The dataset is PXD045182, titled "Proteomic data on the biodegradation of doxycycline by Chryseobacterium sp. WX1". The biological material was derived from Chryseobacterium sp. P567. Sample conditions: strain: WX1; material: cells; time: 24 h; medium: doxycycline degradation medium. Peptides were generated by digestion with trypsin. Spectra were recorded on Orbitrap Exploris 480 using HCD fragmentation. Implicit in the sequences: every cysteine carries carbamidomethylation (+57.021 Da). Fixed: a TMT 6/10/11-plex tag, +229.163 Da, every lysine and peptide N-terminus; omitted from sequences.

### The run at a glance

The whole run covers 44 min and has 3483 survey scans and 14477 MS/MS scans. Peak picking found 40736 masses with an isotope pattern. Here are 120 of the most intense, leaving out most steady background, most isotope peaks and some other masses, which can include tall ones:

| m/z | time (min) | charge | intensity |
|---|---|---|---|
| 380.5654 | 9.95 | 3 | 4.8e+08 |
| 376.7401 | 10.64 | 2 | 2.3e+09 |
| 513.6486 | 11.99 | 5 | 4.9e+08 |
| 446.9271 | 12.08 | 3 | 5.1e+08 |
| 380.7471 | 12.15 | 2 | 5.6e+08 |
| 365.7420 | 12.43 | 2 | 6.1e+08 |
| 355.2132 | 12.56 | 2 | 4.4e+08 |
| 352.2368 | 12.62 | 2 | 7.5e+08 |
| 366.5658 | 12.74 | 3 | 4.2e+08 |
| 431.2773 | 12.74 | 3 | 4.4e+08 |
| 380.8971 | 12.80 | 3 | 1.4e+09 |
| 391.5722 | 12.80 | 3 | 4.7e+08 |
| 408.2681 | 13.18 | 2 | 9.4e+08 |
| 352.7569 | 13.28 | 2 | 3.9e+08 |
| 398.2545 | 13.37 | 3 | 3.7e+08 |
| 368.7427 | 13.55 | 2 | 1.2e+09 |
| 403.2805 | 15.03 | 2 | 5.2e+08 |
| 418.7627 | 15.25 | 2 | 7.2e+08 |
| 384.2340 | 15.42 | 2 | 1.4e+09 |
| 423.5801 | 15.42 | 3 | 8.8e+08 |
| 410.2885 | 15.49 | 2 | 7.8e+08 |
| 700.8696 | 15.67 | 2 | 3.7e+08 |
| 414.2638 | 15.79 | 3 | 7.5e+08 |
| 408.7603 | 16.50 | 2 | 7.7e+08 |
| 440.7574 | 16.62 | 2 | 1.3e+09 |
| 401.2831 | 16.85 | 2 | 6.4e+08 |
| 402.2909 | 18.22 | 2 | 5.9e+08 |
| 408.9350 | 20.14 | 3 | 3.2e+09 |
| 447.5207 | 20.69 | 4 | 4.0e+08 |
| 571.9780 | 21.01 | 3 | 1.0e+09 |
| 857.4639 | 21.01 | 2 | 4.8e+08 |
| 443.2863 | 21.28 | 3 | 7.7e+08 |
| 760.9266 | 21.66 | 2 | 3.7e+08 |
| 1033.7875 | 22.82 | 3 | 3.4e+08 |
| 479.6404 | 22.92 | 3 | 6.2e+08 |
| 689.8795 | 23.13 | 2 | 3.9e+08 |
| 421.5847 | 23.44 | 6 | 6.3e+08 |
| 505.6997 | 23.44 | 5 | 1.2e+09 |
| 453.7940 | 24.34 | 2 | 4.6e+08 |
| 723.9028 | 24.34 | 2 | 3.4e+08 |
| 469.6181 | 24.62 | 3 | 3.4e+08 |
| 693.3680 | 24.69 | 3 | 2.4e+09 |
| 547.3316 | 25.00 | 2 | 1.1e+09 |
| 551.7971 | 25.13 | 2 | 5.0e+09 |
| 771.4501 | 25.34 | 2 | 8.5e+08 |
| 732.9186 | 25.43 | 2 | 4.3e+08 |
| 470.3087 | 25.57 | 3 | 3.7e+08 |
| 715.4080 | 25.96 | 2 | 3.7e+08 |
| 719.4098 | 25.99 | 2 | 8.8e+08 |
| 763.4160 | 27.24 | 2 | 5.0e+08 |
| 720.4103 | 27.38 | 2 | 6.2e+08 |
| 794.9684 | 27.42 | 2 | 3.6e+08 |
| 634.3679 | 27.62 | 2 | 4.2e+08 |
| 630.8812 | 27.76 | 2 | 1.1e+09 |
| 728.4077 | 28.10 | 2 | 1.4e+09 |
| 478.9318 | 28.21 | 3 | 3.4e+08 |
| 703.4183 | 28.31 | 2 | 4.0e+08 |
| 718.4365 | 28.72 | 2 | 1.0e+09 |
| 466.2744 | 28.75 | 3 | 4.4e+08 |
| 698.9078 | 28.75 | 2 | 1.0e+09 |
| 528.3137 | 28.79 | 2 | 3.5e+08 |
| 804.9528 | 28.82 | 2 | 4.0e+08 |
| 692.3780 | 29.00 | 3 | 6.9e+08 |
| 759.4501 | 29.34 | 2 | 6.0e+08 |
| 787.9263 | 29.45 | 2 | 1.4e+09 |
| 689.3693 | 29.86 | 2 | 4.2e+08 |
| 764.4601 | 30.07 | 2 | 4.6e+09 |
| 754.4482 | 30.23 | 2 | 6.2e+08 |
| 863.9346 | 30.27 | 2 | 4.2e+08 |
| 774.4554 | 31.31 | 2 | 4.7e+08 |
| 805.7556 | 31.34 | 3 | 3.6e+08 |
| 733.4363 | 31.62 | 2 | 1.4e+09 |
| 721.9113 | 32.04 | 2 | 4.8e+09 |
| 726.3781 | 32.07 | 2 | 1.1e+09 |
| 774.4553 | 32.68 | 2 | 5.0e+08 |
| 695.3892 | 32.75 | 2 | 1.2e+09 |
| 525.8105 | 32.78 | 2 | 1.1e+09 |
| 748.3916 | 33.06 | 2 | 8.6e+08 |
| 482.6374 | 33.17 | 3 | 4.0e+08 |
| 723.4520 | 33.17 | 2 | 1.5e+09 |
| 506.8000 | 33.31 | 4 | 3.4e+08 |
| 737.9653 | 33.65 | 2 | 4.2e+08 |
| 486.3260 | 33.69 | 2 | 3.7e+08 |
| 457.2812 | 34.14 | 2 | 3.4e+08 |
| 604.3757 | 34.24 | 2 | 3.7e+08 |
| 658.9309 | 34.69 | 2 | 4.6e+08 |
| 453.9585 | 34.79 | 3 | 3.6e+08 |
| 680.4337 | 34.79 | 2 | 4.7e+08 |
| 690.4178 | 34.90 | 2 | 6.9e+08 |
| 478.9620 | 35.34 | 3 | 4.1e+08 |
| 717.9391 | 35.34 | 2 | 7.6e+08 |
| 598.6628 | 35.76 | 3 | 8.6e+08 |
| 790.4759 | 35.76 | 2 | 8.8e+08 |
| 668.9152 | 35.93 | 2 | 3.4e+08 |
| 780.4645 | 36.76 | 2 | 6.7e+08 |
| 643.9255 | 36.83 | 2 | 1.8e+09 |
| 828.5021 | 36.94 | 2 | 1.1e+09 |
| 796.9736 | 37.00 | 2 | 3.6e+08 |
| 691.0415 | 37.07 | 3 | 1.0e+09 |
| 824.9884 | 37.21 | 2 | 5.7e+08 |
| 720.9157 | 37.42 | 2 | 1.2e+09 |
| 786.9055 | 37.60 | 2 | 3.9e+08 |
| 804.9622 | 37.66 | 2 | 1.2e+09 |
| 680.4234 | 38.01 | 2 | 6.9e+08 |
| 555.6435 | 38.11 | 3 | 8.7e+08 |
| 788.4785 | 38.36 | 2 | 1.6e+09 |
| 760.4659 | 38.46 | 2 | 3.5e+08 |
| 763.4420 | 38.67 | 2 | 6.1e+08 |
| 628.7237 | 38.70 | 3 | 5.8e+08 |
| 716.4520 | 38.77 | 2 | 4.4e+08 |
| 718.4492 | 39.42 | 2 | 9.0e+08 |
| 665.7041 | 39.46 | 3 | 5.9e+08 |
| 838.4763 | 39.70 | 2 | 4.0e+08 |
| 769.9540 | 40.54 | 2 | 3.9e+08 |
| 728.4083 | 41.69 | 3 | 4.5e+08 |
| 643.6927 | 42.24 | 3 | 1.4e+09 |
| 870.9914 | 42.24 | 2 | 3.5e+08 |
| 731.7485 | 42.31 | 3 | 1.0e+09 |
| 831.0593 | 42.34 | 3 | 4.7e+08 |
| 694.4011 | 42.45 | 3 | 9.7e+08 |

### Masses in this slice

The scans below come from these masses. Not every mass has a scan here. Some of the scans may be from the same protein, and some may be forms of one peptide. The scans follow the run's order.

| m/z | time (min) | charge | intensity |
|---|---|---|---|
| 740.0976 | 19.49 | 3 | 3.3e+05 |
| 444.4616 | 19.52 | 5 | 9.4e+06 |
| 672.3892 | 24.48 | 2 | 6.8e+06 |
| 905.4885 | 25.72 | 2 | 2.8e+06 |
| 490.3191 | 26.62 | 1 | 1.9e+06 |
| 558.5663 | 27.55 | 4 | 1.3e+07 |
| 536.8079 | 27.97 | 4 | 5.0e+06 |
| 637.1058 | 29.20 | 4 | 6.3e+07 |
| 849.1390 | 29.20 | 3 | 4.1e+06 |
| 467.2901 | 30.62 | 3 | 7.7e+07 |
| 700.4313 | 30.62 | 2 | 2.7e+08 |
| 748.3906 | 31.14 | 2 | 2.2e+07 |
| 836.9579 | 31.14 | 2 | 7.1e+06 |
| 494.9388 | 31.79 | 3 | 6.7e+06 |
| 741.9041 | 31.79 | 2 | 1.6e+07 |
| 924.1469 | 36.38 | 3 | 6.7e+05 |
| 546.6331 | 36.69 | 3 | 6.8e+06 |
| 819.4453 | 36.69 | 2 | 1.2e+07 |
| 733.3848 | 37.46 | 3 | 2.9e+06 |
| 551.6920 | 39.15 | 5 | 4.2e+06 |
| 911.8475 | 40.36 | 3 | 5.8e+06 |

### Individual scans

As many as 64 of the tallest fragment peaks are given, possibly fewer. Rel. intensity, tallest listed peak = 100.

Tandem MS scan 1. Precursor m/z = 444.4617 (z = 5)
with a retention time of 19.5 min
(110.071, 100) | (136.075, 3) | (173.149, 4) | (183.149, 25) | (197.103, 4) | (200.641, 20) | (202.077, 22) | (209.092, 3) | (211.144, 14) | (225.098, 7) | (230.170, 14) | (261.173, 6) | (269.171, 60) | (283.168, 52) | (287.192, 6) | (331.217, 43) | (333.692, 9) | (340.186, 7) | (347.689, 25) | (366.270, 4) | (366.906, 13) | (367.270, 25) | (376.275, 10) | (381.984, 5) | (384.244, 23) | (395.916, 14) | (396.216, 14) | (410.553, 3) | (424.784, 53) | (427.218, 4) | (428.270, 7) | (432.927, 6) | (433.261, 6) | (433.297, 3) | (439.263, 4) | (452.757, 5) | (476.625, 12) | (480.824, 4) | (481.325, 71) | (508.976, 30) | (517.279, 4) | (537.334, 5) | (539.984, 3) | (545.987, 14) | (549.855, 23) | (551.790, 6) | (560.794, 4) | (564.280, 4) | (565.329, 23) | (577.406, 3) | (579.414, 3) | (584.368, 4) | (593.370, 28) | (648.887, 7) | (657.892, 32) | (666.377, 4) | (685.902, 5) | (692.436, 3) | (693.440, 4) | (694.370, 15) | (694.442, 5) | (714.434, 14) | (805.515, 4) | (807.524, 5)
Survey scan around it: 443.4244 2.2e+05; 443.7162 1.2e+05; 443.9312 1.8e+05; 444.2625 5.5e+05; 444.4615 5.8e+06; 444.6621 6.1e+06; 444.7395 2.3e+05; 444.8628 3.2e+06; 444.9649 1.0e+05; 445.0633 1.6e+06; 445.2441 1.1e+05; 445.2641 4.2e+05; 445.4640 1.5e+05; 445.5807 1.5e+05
Call: TPHEPLESHIDKK
Reliability: 99%
Other candidates: none in contention
Identified fragments:
imm(H)	110.071
int(PL-CO)	183.149
int(SH-CO)	197.103
int(PL)	211.144
int(SH)	225.098
tag ion	230.170
b3 2+	283.168
b1	331.217
int(EPL)	340.186
b4 2+	347.689
y5 3+	366.906
y2 2+	367.270
y1	376.275
y6 3+	395.916
b5 2+	396.216
y3 2+	424.784
int(PLES)	427.218
b2	428.270
b6 2+	452.757
y8 3+	476.625
y4 2+	481.325
y9 3+	508.976
b7 2+	517.279
a3	537.334
y5 2+	549.855
b8-H2O 2+	551.790
b8 2+	560.794
int(PLESH)	564.280
b3	565.329
y6-H2O 2+	584.368
y6 2+	593.370
y7-H2O 2+	648.887
y7 2+	657.892
a4	666.377
b4	694.370
y8 2+	714.434

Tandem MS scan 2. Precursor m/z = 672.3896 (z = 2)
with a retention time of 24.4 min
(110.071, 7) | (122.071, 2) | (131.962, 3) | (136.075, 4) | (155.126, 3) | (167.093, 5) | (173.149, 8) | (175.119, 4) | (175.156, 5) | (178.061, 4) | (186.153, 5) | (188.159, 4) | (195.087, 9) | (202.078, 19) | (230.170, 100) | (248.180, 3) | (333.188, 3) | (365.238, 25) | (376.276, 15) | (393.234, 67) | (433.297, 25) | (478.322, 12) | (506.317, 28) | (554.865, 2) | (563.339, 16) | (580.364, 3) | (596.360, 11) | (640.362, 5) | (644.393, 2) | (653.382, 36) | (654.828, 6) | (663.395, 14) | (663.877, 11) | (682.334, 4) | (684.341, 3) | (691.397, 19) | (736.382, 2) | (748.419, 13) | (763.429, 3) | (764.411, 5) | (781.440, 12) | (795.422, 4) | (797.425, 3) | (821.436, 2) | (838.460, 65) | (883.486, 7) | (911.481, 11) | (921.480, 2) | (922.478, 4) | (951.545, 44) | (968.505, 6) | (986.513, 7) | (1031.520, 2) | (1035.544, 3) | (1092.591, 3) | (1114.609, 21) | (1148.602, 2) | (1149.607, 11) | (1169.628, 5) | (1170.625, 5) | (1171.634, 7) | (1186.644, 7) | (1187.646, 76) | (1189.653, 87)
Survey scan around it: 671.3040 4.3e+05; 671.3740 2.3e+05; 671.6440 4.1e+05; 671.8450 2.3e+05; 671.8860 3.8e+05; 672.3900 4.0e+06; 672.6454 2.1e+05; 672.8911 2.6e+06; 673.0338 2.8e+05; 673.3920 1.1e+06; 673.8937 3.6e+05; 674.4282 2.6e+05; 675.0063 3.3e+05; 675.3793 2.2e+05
Call: YLGQGYGK
Reliability: 99%
Other candidates: none in contention
Identified fragments:
imm(Y)	136.075
tag ion	230.170
a1	365.238
y1	376.276
b1	393.234
y2	433.297
a2	478.322
b2	506.317
b3	563.339
y3	596.360
y4	653.382
precursor-NH3 2+	663.877
b4	691.397
b5	748.419
y5-NH3	764.411
y5	781.440
y6-NH3	821.436
y6	838.460
a6	883.486
b6	911.481
y7	951.545
b7	968.505

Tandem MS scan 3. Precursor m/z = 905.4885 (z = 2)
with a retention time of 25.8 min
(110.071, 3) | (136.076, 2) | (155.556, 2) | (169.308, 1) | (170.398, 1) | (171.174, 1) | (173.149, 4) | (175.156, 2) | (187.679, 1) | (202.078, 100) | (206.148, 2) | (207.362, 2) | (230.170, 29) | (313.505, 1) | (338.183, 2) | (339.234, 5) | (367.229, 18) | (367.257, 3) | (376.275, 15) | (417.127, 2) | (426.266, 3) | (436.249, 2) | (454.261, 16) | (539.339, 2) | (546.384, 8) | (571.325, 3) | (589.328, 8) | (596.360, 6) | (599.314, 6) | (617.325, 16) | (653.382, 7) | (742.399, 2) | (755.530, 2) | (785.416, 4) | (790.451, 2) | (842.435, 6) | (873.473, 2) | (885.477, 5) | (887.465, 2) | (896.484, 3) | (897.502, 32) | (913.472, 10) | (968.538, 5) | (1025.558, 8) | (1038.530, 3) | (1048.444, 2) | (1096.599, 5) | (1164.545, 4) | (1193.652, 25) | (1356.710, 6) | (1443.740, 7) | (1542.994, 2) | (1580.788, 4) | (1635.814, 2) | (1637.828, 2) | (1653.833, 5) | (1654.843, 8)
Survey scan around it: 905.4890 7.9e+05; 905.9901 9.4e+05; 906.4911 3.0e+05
Call: HSYPAGAPFGGYK
Reliability: 99%
Other candidates: none in contention
Identified fragments:
imm(H)	110.071
imm(Y)	136.076
tag ion	230.170
a1	339.234
b1	367.229
y1	376.275
a2	426.266
b2-H2O	436.249
b2	454.261
y2	539.339
a3	589.328
y3	596.360
b3-H2O	599.314
b3	617.325
y4	653.382
b5	785.416
b6	842.435
a7	885.477
precursor-H2O 2+	896.484
y6	897.502
b7	913.472
y7	968.538
y8	1025.558
y9	1096.599
y10	1193.652
y11	1356.710
y12	1443.740

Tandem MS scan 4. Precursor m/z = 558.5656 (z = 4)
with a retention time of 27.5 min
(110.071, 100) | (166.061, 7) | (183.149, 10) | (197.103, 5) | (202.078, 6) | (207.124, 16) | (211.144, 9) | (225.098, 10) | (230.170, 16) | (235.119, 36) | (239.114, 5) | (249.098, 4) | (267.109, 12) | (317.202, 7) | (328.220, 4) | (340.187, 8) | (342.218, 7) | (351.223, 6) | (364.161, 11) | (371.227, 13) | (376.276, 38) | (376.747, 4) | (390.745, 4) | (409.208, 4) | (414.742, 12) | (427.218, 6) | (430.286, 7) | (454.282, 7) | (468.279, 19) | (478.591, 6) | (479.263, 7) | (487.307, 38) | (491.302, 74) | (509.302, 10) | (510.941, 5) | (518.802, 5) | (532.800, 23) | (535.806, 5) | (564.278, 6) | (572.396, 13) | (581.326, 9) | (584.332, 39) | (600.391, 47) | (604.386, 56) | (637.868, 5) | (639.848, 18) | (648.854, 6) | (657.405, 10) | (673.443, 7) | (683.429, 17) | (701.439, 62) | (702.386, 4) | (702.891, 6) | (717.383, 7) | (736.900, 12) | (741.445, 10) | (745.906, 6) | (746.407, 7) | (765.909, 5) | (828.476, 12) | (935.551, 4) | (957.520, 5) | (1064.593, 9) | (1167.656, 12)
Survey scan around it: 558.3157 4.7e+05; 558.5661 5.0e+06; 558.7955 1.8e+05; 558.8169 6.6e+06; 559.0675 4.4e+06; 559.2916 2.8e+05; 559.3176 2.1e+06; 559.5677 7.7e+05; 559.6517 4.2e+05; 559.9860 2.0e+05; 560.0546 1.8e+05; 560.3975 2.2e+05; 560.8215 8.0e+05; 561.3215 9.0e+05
Call: SIGLTPHEPLESHIDK
Reliability: 99%
Other candidates: none in contention
Identified fragments:
imm(H)	110.071
int(PL-CO)	183.149
int(SH-CO)	197.103
int(PH-CO)	207.124
int(PL)	211.144
int(SH)	225.098
tag ion	230.170
int(PH)	235.119
int(HE-CO)	239.114
int(HE-H2O)	249.098
int(HE)	267.109
b1	317.202
int(EPL)	340.187
int(PHE)	364.161
y4 2+	371.227
y1	376.276
y5 2+	414.742
int(PLES)	427.218
b2	430.286
b7 2+	468.279
y10 3+	478.591
y6 2+	479.263
b3	487.307
y2	491.302
y11 3+	510.941
b8 2+	532.800
y7 2+	535.806
int(PLESH)	564.278
a4	572.396
b9 2+	581.326
y8 2+	584.332
b4	600.391
y3	604.386
b10 2+	637.868
y9-H2O 2+	639.848
y9 2+	648.854
a5	673.443
b5-H2O	683.429
b5	701.439
b11 2+	702.386
b11 2+ 13C	702.891
y10 2+	717.383
b12-H2O 2+	736.900
y4	741.445
b12 2+	745.906
b12 2+ 13C	746.407
y11 2+	765.909
y5	828.476
b7	935.551
y6	957.520
b8	1064.593
y8	1167.656

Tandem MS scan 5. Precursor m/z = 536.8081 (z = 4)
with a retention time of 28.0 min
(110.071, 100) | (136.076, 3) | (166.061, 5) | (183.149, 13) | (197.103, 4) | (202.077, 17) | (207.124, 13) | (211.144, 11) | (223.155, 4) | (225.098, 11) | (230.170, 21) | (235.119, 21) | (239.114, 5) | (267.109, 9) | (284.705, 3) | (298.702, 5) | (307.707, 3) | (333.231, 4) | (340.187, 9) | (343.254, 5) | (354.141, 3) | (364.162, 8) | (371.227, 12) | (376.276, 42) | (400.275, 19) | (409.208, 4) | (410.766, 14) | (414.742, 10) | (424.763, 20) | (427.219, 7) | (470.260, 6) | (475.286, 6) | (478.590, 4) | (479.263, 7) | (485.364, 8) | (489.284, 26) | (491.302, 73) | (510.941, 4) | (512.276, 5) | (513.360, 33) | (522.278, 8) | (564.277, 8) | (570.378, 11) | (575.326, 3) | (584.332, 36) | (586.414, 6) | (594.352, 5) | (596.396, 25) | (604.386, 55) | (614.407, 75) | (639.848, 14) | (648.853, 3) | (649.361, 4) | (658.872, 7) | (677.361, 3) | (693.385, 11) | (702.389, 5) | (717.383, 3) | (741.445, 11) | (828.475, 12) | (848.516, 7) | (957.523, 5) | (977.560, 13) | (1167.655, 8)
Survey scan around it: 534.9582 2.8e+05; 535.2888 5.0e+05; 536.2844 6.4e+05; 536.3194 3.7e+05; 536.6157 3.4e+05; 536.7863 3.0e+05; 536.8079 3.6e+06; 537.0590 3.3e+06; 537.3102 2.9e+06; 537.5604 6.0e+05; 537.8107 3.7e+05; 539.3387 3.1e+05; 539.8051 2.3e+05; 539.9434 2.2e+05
Relative to scan 4, the neutral mass is about 87.03 Da lighter. Recurring here: that scan's y6, y6 2+, y8, y8 2+, y9 2+, y10 2+, y10 3+ and y11 3+. Moved by the same mass: scan 4's b2 to 343.254 (b1 here), b3 to 400.275 (b2 here), b4 to 513.360 (b3 here), b5 to 614.407 (b4 here), b7 to 848.516 (b6 here).
Call: IGLTPHEPLESHIDK
Reliability: 99%
Other candidates: none in contention
Identified fragments:
imm(H)	110.071
int(PL-CO)	183.149
int(SH-CO)	197.103
int(PH-CO)	207.124
int(PL)	211.144
int(SH)	225.098
tag ion	230.170
int(PH)	235.119
int(HE-CO)	239.114
int(HE)	267.109
int(EPL)	340.187
b1	343.254
int(ESH)	354.141
int(PHE)	364.162
y4 2+	371.227
y1	376.276
b2	400.275
y5 2+	414.742
b6 2+	424.763
int(PLES)	427.219
y6-H2O 2+	470.260
y10 3+	478.590
y6 2+	479.263
a3	485.364
b7 2+	489.284
y2	491.302
y11 3+	510.941
b3	513.360
int(PLESH)	564.277
y8-H2O 2+	575.326
y8 2+	584.332
a4	586.414
b9 2+	594.352
b4-H2O	596.396
y3	604.386
b4	614.407
y9-H2O 2+	639.848
y9 2+	648.853
b10 2+	658.872
int(PLESHI)	677.361
b11-H2O 2+	693.385
b11 2+	702.389
y10 2+	717.383
y4	741.445
y5	828.475
b6	848.516
y6	957.523
b7	977.560
y8	1167.655

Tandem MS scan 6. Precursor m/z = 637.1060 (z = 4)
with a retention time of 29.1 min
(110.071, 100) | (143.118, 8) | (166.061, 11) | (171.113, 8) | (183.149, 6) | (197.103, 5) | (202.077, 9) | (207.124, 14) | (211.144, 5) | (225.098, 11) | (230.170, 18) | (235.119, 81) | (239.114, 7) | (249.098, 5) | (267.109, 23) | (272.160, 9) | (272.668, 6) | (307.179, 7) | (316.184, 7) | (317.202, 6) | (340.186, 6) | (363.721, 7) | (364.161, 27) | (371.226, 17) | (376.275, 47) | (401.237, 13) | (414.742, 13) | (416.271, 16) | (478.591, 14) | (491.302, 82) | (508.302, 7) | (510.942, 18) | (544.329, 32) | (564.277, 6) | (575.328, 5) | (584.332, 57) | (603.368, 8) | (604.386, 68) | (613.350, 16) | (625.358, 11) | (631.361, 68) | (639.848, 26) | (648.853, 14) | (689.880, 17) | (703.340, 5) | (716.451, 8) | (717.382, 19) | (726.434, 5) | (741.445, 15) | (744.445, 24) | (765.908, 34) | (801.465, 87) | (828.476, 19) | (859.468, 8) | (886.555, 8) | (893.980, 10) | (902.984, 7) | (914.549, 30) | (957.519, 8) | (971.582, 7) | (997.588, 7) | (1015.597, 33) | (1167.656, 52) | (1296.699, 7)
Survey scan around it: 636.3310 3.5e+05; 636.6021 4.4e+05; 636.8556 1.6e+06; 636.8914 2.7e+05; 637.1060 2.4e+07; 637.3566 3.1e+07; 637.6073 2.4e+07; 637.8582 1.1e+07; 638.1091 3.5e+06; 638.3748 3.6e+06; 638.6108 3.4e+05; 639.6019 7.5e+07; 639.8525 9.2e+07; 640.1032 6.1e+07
Compared with scan 4, this peptide measures about 314.16 Da heavier. The peaks in common include that scan's y6, y8, y8 2+, y9 2+, y10 2+, y10 3+, y11 2+ and y11 3+. Shifted by that mass, divided by the ion's charge: scan 4's b2 to 744.445 (b5 here), b3 to 801.465 (b6 here), b4 to 914.549 (b7 here), b5 to 1015.597 (b8 here), b7 2+ to 625.358 (b10 2+ here).
Call: SVQSIGLTPHEPLESHIDK
Reliability: 99%
Other candidates: none in contention
Identified fragments:
imm(H)	110.071
int(IG-CO)	143.118
int(IG)	171.113
int(PL-CO)	183.149
int(SH-CO)	197.103
int(PH-CO)	207.124
int(PL)	211.144
int(SH)	225.098
tag ion	230.170
int(PH)	235.119
int(HE-CO)	239.114
int(HE-H2O)	249.098
int(HE)	267.109
int(GLT)	272.160
b1	317.202
int(EPL)	340.186
int(PHE)	364.161
y4 2+	371.226
y1	376.275
y5 2+	414.742
b2	416.271
y10 3+	478.591
y2	491.302
y11 3+	510.942
b3	544.329
int(PLESH)	564.277
y8-H2O 2+	575.328
y8 2+	584.332
a4	603.368
y3	604.386
b4-H2O	613.350
b10 2+	625.358
b4	631.361
y9-H2O 2+	639.848
y9 2+	648.853
b11 2+	689.880
int(PHEPLE)	703.340
a5	716.451
y10 2+	717.382
b5-H2O	726.434
y4	741.445
b5	744.445
y11 2+	765.908
b6	801.465
y5	828.476
b14 2+	859.468
a7	886.555
b15-H2O 2+	893.980
b15 2+	902.984
b7	914.549
y6	957.519
b8-H2O	997.588
b8	1015.597
y8	1167.656
y9	1296.699

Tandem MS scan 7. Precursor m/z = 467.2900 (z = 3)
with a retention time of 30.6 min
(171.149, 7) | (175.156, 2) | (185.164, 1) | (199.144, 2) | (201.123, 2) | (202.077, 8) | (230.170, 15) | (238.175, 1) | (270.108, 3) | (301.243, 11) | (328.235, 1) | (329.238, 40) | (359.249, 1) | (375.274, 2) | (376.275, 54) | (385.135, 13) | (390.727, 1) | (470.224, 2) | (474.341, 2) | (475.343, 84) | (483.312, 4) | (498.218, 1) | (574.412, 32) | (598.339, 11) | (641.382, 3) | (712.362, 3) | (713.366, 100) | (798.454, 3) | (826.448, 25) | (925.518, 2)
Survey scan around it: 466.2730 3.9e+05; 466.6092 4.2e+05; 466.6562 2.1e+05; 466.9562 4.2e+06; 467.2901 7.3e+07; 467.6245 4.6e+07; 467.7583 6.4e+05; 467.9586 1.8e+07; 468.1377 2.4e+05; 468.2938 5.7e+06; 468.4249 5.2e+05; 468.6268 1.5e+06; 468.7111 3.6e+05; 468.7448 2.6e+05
Call: VPGDDIVVK
Reliability: 99%
Other candidates: none in contention
Identified fragments:
int(VV-CO)	171.149
int(VV)	199.144
tag ion	230.170
y2 2+	238.175
int(PGD)	270.108
a1	301.243
b1	329.238
y1-NH3	359.249
y1	376.275
int(PGDD)	385.135
y2	475.343
b3	483.312
int(PGDDI)	498.218
y3	574.412
b4	598.339
b5	713.366
a6	798.454
b6	826.448
b7	925.518

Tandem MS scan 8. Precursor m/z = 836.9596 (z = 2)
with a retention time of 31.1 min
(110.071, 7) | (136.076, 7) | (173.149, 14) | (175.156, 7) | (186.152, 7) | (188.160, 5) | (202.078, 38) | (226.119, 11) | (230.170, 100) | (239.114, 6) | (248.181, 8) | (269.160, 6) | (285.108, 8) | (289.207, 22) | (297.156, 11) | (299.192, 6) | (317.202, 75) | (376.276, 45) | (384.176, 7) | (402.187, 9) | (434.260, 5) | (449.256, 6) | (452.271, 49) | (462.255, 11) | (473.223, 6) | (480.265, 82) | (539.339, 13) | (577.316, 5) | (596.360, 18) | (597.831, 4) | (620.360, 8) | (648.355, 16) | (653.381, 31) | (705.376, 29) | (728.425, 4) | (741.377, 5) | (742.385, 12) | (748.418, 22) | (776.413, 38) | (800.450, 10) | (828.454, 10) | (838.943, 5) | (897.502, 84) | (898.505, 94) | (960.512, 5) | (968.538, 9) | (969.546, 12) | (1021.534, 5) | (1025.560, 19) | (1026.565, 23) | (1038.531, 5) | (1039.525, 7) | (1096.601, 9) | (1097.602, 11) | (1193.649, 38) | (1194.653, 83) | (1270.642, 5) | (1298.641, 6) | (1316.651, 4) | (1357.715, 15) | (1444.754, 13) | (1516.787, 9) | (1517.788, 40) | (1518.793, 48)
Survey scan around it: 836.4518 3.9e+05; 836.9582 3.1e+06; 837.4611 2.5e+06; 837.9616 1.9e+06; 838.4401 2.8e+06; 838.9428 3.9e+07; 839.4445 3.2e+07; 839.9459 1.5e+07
Relative to scan 3, this peptide measures about 137.06 Da lighter. Shared peaks include scan 3's y2, y3, y4, y6, y7, y8, y9 and y10. Moved by the same mass: that scan's b2 to 317.202 (b1 here), b3 to 480.265 (b2 here), b5 to 648.355 (b4 here), b6 to 705.376 (b5 here), b7 to 776.413 (b6 here).
Call: SYPAGAPFGGYK
Reliability: 99%
Other candidates: none in contention
Identified fragments:
imm(Y)	136.076
int(PAG)	226.119
tag ion	230.170
a1	289.207
int(PAGA)	297.156
b1	317.202
y1	376.276
y6 2+	449.256
a2	452.271
b2-H2O	462.255
b2	480.265
y2	539.339
b3	577.316
y3	596.360
a4	620.360
b4	648.355
y4	653.381
b5	705.376
a6	748.418
b6	776.413
y5	800.450
y6	897.502
y6 13C	898.505
y7	968.538
y8	1025.560
y8 13C	1026.565
y9	1096.601
y9 13C	1097.602
y10	1193.649

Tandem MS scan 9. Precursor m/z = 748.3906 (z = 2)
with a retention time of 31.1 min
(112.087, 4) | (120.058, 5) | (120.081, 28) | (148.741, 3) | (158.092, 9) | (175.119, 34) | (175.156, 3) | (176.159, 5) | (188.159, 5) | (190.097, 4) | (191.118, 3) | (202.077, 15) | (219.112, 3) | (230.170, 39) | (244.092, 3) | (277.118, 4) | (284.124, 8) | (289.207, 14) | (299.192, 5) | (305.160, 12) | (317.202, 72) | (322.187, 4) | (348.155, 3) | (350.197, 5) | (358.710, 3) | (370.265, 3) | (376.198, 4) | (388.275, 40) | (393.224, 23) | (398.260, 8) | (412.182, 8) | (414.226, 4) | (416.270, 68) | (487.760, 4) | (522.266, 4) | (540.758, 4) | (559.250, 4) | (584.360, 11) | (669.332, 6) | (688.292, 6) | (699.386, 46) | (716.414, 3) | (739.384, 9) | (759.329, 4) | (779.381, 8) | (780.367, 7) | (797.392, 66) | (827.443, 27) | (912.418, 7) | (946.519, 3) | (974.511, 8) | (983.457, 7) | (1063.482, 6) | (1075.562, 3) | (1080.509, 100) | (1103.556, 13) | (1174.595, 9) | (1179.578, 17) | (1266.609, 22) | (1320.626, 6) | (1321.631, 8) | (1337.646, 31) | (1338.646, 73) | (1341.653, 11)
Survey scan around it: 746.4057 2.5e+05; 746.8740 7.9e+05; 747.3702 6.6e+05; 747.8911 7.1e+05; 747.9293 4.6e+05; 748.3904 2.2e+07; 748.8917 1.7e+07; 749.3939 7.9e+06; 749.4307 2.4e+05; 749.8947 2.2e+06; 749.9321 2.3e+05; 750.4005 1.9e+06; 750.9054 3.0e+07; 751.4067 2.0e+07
Call: SVPADQFEAFR
Reliability: 99%
Other candidates: none in contention
Identified fragments:
imm(R-NH3)	112.087
imm(F)	120.081
y1-NH3	158.092
y1	175.119
int(AF-CO)	191.118
int(AF)	219.112
tag ion	230.170
int(DQ)	244.092
int(FE)	277.118
int(PAD)	284.124
a1	289.207
y2-NH3	305.160
b1	317.202
y2	322.187
int(FEA)	348.155
y3-NH3	376.198
a2	388.275
y3	393.224
b2-H2O	398.260
int(PADQ)	412.182
b2	416.270
y4	522.266
y9 2+	540.758
int(PADQF)	559.250
b4	584.360
y5	669.332
int(PADQFE)	688.292
b5	699.386
precursor-H2O 2+	739.384
y6-H2O	779.381
y6-NH3	780.367
y6	797.392
b6	827.443
y7	912.418
a7	946.519
b7	974.511
y8	983.457
y9-NH3	1063.482
a8	1075.562
y9	1080.509
b8	1103.556
b9	1174.595
y10	1179.578

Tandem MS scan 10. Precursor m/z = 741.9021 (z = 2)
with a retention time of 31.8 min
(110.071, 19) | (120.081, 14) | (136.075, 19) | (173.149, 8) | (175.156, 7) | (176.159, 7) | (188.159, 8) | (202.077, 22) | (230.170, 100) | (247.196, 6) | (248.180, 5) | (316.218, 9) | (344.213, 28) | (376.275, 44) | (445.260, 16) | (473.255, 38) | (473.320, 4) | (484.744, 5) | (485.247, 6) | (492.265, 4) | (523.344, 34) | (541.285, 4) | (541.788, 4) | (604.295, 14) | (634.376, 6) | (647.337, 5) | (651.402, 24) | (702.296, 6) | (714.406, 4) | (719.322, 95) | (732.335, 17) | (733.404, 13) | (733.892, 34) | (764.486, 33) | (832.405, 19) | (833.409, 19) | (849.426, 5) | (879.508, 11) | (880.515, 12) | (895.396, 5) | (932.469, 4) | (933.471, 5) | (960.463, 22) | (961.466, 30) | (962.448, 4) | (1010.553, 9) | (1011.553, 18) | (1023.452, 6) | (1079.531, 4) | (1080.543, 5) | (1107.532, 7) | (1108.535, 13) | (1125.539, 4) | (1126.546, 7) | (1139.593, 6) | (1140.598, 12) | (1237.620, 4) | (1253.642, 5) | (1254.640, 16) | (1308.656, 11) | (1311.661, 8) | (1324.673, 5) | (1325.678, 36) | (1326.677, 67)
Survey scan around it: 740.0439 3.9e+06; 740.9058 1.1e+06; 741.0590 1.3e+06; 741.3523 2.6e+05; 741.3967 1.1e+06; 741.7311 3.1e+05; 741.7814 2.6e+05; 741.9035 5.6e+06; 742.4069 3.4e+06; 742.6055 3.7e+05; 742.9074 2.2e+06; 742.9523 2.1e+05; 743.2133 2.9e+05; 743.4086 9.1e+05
Call: NEMDIQFK
Reliability: 99%
Other candidates: none in contention
Identified fragments:
imm(F)	120.081
tag ion	230.170
a1	316.218
b1	344.213
y1	376.275
a2	445.260
b2	473.255
y2	523.344
b3	604.295
y3-NH3	634.376
y3	651.402
b4-NH3	702.296
b4	719.322
y4	764.486
b5	832.405
b5 13C	833.409
y5	879.508
y5 13C	880.515
a6	932.469
a6 13C	933.471
b6	960.463
y6	1010.553
a7	1079.531
a7 13C	1080.543
b7	1107.532
y7	1139.593

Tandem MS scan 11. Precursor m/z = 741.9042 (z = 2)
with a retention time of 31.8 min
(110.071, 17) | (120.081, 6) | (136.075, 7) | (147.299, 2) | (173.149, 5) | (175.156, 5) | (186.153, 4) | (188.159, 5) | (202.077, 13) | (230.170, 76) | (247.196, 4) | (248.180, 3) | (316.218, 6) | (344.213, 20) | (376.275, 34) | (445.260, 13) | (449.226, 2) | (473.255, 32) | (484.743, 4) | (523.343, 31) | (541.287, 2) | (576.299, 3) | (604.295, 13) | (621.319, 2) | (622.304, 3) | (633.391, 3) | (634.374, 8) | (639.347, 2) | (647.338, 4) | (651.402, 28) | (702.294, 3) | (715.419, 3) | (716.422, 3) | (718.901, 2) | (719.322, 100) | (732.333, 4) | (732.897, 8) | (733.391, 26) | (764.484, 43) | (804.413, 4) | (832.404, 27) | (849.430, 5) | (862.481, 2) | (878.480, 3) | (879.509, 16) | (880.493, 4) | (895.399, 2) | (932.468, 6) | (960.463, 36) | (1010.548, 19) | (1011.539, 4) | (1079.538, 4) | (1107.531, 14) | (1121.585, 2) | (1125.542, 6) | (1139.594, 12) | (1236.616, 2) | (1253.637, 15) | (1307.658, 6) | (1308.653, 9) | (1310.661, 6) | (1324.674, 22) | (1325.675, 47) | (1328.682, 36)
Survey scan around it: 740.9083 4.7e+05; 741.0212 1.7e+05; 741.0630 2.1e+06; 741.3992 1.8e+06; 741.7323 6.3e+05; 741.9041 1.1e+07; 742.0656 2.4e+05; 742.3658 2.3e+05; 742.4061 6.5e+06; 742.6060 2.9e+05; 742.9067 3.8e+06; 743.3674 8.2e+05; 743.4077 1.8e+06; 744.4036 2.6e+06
Same precursor as scan 10 and at about the same time. Shared peaks include scan 10's b7, y1, y2, y3, y4, y5, y6 and y7.
Call: NEMDIQFK
Reliability: 99%
Other candidates: none in contention
Identified fragments:
imm(F)	120.081
tag ion	230.170
a1	316.218
b1	344.213
y1	376.275
a2	445.260
b2	473.255
y2	523.343
a3	576.299
b3	604.295
y3-H2O	633.391
y3-NH3	634.374
y3	651.402
b4-NH3	702.294
b4	719.322
precursor-H2O 2+	732.897
precursor-NH3 2+	733.391
y4	764.484
a5	804.413
b5	832.404
y5-NH3	862.481
y5	879.509
a6	932.468
b6	960.463
y6	1010.548
a7	1079.538
b7	1107.531
y7-H2O	1121.585
y7	1139.594

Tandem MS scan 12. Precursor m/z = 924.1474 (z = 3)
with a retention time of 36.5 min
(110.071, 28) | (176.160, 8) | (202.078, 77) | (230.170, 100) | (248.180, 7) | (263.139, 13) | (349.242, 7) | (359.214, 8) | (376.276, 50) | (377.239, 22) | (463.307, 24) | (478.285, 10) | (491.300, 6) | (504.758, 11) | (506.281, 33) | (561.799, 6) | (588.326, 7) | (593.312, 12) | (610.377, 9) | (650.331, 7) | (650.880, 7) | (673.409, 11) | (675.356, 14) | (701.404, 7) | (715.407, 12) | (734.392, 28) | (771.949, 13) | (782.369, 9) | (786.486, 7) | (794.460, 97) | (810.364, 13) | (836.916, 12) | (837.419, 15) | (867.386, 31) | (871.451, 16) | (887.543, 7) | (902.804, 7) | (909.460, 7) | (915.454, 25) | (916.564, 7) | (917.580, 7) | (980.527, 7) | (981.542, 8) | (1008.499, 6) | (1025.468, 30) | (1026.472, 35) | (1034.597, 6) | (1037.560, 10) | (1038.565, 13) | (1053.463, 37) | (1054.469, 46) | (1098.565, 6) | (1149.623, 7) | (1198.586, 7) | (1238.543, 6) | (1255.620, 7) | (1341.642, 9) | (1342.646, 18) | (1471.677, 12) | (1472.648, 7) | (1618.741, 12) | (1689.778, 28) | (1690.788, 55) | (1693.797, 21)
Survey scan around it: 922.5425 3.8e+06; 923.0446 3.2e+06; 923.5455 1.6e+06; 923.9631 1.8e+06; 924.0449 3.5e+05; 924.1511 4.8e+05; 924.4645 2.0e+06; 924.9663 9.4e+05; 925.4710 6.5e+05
Call: EFIDHHLLDAHDFTLM(ox)VDK
Reliability: 99%
Other candidates: none in contention
Identified fragments:
imm(H)	110.071
tag ion	230.170
b1	359.214
y1	376.276
a2	478.285
y2	491.300
b6 2+	504.758
b2	506.281
y4-CH4SO	673.409
b9 2+	675.356
b4	734.392
y5-CH4SO	786.486
b12 2+	836.916
b12 2+ 13C	837.419
b5	871.451
y6-CH4SO	887.543

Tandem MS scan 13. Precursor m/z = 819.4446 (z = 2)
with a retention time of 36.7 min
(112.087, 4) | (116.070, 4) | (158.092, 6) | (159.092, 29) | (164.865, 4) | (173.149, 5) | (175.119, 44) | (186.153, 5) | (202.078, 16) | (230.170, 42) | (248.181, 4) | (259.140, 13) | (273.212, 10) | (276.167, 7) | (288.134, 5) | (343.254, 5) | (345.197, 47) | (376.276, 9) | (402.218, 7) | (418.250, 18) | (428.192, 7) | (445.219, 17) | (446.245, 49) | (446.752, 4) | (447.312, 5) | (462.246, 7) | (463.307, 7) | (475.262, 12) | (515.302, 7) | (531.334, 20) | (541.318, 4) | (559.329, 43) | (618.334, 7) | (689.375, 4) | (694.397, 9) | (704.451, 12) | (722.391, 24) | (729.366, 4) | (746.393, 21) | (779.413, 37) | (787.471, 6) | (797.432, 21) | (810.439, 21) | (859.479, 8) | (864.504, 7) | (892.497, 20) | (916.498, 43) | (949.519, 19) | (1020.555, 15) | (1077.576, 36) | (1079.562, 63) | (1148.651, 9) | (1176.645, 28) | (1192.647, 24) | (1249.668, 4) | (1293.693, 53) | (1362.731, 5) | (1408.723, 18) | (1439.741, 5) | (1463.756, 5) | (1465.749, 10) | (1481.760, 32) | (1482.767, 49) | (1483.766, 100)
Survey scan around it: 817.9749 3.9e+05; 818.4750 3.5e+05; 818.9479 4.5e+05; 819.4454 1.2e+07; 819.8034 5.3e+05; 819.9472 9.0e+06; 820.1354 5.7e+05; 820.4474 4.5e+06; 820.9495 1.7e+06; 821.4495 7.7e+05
Call: DTIYGLGAGVWTR
Reliability: 99%
Other candidates: none in contention
Identified fragments:
imm(R-NH3)	112.087
y1-NH3	158.092
imm(W)	159.092
y1	175.119
tag ion	230.170
y2-NH3	259.140
y2	276.167
int(WT)	288.134
b1	345.197
a2	418.250
y3-NH3	445.219
b2	446.245
y3	462.246
a3	531.334
b3-H2O	541.318
b3	559.329
y5	618.334
y6	689.375
a4	694.397
b4	722.391
y7-NH3	729.366
y7	746.393
b5	779.413
precursor-H2O 2+	810.439
y8	859.479
a6	864.504
b6	892.497
y9	916.498
b7	949.519
b8	1020.555
b9	1077.576
y10	1079.562
a10	1148.651
b10	1176.645
y11	1192.647
y12	1293.693
b11	1362.731

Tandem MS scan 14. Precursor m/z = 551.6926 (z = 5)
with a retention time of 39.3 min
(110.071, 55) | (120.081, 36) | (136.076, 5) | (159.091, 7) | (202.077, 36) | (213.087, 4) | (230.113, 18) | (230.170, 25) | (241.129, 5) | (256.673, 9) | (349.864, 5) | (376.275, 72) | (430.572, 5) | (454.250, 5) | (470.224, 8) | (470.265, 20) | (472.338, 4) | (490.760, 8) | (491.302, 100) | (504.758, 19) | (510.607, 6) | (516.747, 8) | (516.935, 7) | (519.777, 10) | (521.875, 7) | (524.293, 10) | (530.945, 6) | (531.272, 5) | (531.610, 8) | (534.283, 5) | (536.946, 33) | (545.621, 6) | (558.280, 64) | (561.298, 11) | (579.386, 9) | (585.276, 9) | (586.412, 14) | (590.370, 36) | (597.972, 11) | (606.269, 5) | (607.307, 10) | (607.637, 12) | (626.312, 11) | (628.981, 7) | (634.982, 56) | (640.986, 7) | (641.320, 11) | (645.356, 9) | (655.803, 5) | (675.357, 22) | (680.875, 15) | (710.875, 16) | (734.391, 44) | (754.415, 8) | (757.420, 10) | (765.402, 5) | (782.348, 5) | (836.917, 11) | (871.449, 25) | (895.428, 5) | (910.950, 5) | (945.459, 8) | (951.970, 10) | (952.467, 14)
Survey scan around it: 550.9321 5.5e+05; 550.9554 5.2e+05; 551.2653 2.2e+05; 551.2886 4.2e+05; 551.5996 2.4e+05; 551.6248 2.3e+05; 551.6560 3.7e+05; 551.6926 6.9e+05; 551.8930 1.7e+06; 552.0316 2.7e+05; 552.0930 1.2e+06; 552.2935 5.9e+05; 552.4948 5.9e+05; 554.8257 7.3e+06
Compared with scan 12, the neutral mass is about 15.99 Da lighter. The peaks in common include that scan's b4, b5, b6 2+, b9 2+, b12 2+, y1 and y2.
Call: EFIDHHLLDAHDFTLMVDK
Reliability: 99%
Other candidates: none in contention
Identified fragments:
imm(H)	110.071
imm(F)	120.081
tag ion	230.170
y1	376.275
y2	491.302
b6 2+	504.758
b12 3+	558.280
b7 2+	561.298
y3	590.370
b13 3+	607.307
b13 3+ 13C	607.637
b14 3+	640.986
b14 3+ 13C	641.320
b9 2+	675.357
b10 2+	710.875
b4	734.391
b12 2+	836.917
b5	871.449
b14-H2O 2+	951.970
b14-H2O 2+ 13C	952.467

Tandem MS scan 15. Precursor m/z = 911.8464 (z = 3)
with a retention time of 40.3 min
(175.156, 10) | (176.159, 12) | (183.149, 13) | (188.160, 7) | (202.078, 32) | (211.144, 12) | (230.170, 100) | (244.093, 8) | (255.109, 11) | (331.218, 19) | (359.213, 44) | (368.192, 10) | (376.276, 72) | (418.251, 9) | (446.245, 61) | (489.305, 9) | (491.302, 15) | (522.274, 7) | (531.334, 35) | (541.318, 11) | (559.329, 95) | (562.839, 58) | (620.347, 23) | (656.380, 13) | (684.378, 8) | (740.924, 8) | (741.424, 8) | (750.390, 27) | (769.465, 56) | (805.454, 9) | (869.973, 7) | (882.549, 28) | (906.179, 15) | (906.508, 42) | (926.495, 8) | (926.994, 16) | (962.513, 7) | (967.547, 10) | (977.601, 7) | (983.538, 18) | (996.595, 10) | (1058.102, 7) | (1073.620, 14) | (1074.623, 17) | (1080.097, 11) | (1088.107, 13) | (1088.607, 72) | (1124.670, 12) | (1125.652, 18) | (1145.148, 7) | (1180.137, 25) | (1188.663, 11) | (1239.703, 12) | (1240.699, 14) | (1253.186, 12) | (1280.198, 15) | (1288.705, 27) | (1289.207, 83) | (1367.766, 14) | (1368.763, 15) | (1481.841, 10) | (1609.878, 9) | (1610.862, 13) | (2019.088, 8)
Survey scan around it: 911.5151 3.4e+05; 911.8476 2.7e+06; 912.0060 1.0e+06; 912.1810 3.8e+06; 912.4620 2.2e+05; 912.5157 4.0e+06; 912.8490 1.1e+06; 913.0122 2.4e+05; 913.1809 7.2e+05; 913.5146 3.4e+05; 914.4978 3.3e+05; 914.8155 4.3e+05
Call: ESLPIINEQLQDFKEDK
Reliability: 99%
Other candidates: none in contention
Identified fragments:
int(LP-CO)	183.149
int(LP)	211.144
tag ion	230.170
int(NE)	244.093
a1	331.218
b1	359.213
y1	376.276
a2	418.251
b2	446.245
y4 2+	489.305
y2	491.302
a3	531.334
b3-H2O	541.318
b3	559.329
y5 2+	562.839
y3	620.347
b4	656.380
y7 2+	684.378
y8 2+	740.924
y8 2+ 13C	741.424
b5	769.465
b6	882.549
precursor-NH3 3+	906.179
precursor-NH3 3+ 13C	906.508
y11 2+	926.495
y11 2+ 13C	926.994
y4	977.601
b7	996.595
y14 2+	1088.107
y5	1124.670
y6	1239.703
y6 13C	1240.699
y7	1367.766
y7 13C	1368.763

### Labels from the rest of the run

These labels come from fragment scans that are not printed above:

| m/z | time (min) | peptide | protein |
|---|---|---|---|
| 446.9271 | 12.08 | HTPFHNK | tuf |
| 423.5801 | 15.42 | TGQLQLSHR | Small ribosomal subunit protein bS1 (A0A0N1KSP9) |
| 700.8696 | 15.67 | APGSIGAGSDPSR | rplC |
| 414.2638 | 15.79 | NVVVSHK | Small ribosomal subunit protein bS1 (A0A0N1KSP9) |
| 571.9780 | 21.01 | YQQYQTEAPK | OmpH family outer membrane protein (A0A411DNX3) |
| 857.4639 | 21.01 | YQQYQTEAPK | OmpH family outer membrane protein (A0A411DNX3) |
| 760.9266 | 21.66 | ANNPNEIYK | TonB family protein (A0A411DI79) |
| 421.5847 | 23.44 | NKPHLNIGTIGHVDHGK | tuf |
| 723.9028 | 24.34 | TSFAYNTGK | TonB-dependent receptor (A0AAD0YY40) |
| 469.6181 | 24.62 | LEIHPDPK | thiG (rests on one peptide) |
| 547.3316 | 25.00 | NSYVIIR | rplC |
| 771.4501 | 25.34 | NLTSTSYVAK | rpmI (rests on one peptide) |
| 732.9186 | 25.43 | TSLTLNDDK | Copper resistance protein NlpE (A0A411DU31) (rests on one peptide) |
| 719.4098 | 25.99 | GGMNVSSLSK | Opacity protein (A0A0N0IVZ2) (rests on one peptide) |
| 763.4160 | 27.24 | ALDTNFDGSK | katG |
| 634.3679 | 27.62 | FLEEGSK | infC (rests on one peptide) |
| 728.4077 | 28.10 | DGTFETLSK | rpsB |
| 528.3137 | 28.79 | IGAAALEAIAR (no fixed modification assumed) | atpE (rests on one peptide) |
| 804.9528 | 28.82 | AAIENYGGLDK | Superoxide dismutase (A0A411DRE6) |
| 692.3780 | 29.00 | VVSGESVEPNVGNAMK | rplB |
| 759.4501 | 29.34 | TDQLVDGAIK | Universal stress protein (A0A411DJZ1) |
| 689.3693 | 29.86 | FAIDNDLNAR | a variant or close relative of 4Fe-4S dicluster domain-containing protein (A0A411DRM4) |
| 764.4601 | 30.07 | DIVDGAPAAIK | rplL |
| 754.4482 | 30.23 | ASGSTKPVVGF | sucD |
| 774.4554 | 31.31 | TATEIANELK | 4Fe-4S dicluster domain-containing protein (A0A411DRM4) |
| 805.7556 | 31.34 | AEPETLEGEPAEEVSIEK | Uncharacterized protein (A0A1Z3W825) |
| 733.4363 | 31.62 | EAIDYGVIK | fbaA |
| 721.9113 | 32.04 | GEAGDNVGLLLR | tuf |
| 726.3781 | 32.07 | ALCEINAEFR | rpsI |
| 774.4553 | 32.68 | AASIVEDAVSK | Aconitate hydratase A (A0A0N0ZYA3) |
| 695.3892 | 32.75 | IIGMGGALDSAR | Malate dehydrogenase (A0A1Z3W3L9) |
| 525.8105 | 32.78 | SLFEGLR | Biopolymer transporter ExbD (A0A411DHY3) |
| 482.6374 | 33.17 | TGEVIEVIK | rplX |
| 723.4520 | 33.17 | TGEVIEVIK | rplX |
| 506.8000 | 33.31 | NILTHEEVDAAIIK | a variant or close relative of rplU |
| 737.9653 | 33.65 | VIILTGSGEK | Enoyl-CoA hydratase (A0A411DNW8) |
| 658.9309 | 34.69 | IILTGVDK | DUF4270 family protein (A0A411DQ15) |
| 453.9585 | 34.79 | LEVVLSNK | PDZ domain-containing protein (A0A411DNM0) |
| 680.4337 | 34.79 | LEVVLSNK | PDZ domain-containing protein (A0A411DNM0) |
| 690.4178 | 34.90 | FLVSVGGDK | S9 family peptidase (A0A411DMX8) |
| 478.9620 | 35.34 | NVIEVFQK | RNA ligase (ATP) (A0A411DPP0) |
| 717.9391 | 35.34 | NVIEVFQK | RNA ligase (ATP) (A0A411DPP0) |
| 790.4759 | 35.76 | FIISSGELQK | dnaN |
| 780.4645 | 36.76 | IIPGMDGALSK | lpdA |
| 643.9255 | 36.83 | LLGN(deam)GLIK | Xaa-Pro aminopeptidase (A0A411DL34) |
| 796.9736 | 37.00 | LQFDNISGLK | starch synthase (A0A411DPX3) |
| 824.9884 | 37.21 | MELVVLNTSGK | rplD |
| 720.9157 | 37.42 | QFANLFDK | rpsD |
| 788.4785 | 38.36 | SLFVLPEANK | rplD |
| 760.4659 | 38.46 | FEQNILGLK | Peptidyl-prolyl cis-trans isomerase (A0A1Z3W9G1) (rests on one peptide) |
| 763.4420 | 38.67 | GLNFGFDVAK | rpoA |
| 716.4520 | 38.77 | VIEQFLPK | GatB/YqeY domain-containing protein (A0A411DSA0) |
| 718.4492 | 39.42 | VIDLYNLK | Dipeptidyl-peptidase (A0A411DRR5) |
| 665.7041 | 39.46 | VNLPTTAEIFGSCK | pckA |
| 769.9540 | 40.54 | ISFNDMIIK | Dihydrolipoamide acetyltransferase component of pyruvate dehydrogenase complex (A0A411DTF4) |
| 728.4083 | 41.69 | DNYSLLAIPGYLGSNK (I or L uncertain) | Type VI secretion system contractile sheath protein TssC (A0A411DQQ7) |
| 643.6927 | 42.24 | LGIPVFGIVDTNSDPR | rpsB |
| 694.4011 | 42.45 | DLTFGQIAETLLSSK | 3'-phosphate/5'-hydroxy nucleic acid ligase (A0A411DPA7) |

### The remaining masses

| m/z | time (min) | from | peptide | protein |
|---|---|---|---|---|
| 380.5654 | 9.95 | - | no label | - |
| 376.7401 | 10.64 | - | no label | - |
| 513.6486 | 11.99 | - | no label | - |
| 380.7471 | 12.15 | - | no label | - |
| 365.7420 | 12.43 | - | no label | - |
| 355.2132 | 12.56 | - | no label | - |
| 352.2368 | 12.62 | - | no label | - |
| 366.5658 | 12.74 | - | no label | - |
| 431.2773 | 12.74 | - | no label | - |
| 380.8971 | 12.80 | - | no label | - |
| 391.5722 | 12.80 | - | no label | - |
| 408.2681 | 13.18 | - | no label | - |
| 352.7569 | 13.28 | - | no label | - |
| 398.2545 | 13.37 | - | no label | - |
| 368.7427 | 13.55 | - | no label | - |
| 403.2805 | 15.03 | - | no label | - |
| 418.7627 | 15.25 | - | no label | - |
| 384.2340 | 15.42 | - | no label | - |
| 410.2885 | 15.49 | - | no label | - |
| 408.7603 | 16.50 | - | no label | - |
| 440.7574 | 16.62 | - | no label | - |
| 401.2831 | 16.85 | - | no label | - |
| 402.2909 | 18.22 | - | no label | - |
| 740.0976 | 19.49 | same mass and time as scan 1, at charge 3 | TPHEPLESHIDKK | Ribosome-associated translation inhibitor RaiA (A0A411DI38) |
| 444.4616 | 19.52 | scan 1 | TPHEPLESHIDKK | Ribosome-associated translation inhibitor RaiA (A0A411DI38) |
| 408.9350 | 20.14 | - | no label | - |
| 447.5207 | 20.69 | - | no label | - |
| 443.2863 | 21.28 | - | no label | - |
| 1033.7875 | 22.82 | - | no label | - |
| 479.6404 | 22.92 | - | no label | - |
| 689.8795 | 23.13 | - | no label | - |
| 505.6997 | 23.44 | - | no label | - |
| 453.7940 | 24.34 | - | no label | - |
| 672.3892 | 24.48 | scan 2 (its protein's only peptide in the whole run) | YLGQGYGK | DUF3575 domain-containing protein (A0AAD0YW10) (rests on one peptide) |
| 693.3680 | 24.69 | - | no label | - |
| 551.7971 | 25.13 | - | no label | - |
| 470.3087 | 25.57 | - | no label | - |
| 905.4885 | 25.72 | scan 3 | HSYPAGAPFGGYK | Aldehyde dehydrogenase (A0A411DJ84) |
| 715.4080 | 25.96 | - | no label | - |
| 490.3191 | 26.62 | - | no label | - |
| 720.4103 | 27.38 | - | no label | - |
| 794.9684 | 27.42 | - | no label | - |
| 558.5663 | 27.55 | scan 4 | SIGLTPHEPLESHIDK | Ribosome-associated translation inhibitor RaiA (A0A411DI38) |
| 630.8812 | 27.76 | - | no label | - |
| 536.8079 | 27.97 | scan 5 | IGLTPHEPLESHIDK | Ribosome-associated translation inhibitor RaiA (A0A411DI38) |
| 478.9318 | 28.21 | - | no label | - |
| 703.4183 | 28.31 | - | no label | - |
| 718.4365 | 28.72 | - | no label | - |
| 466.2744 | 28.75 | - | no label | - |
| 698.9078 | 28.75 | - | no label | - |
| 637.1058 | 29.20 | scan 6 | SVQSIGLTPHEPLESHIDK | Ribosome-associated translation inhibitor RaiA (A0A411DI38) |
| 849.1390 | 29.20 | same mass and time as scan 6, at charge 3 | SVQSIGLTPHEPLESHIDK | Ribosome-associated translation inhibitor RaiA (A0A411DI38) |
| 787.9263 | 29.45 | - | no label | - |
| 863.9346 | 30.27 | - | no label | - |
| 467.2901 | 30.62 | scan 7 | VPGDDIVVK | Ribosome-associated translation inhibitor RaiA (A0A411DI38) |
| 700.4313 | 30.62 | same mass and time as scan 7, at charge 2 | VPGDDIVVK | Ribosome-associated translation inhibitor RaiA (A0A411DI38) |
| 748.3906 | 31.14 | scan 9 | SVPADQFEAFR | trhO |
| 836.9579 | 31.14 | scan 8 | SYPAGAPFGGYK | Aldehyde dehydrogenase (A0A411DJ84) |
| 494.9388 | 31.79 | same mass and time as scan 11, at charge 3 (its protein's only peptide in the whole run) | NEMDIQFK | YceI family protein (A0A411DQM5) (rests on one peptide) |
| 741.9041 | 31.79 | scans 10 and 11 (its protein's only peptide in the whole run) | NEMDIQFK | YceI family protein (A0A411DQM5) (rests on one peptide) |
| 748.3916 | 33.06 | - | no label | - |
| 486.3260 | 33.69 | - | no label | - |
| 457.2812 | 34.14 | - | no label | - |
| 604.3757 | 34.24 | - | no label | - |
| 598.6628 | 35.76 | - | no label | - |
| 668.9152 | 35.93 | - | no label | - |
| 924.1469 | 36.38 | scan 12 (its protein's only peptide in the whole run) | EFIDHHLLDAHDFTLM(ox)VDK | atpB (rests on one peptide) |
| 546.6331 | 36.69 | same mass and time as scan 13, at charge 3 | DTIYGLGAGVWTR | Aldehyde dehydrogenase (A0A411DJ84) |
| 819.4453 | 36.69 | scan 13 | DTIYGLGAGVWTR | Aldehyde dehydrogenase (A0A411DJ84) |
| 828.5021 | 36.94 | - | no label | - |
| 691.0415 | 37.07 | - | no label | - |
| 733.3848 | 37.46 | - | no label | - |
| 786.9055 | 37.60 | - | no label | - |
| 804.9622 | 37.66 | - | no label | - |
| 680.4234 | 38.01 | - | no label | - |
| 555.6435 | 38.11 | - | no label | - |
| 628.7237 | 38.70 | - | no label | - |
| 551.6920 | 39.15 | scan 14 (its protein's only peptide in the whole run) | EFIDHHLLDAHDFTLMVDK | atpB (rests on one peptide) |
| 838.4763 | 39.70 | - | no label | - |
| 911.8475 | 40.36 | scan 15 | ESLPIINEQLQDFKEDK | trhO |
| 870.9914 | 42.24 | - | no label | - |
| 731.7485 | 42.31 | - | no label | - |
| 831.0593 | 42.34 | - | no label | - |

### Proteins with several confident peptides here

- Scans 1, 4, 5, 6 and 7: 5 peptides of Ribosome-associated translation inhibitor RaiA (EU348_02205, A0A411DI38, Chryseobacterium indologenes). These scans cover residues 4-23 and 60-68 of its 96 residues.
- Scans 3, 8 and 13: 3 peptides of Aldehyde dehydrogenase (EU348_04185, A0A411DJ84, Chryseobacterium indologenes). These scans cover residues 428-440 and 463-475 of its 509 residues.
- Scans 9 and 15: 2 peptides of tRNA uridine(34) hydroxylase (trhO, A0A411DNT2, Chryseobacterium indologenes). These scans cover residues 69-79 and 177-193 of its 453 residues.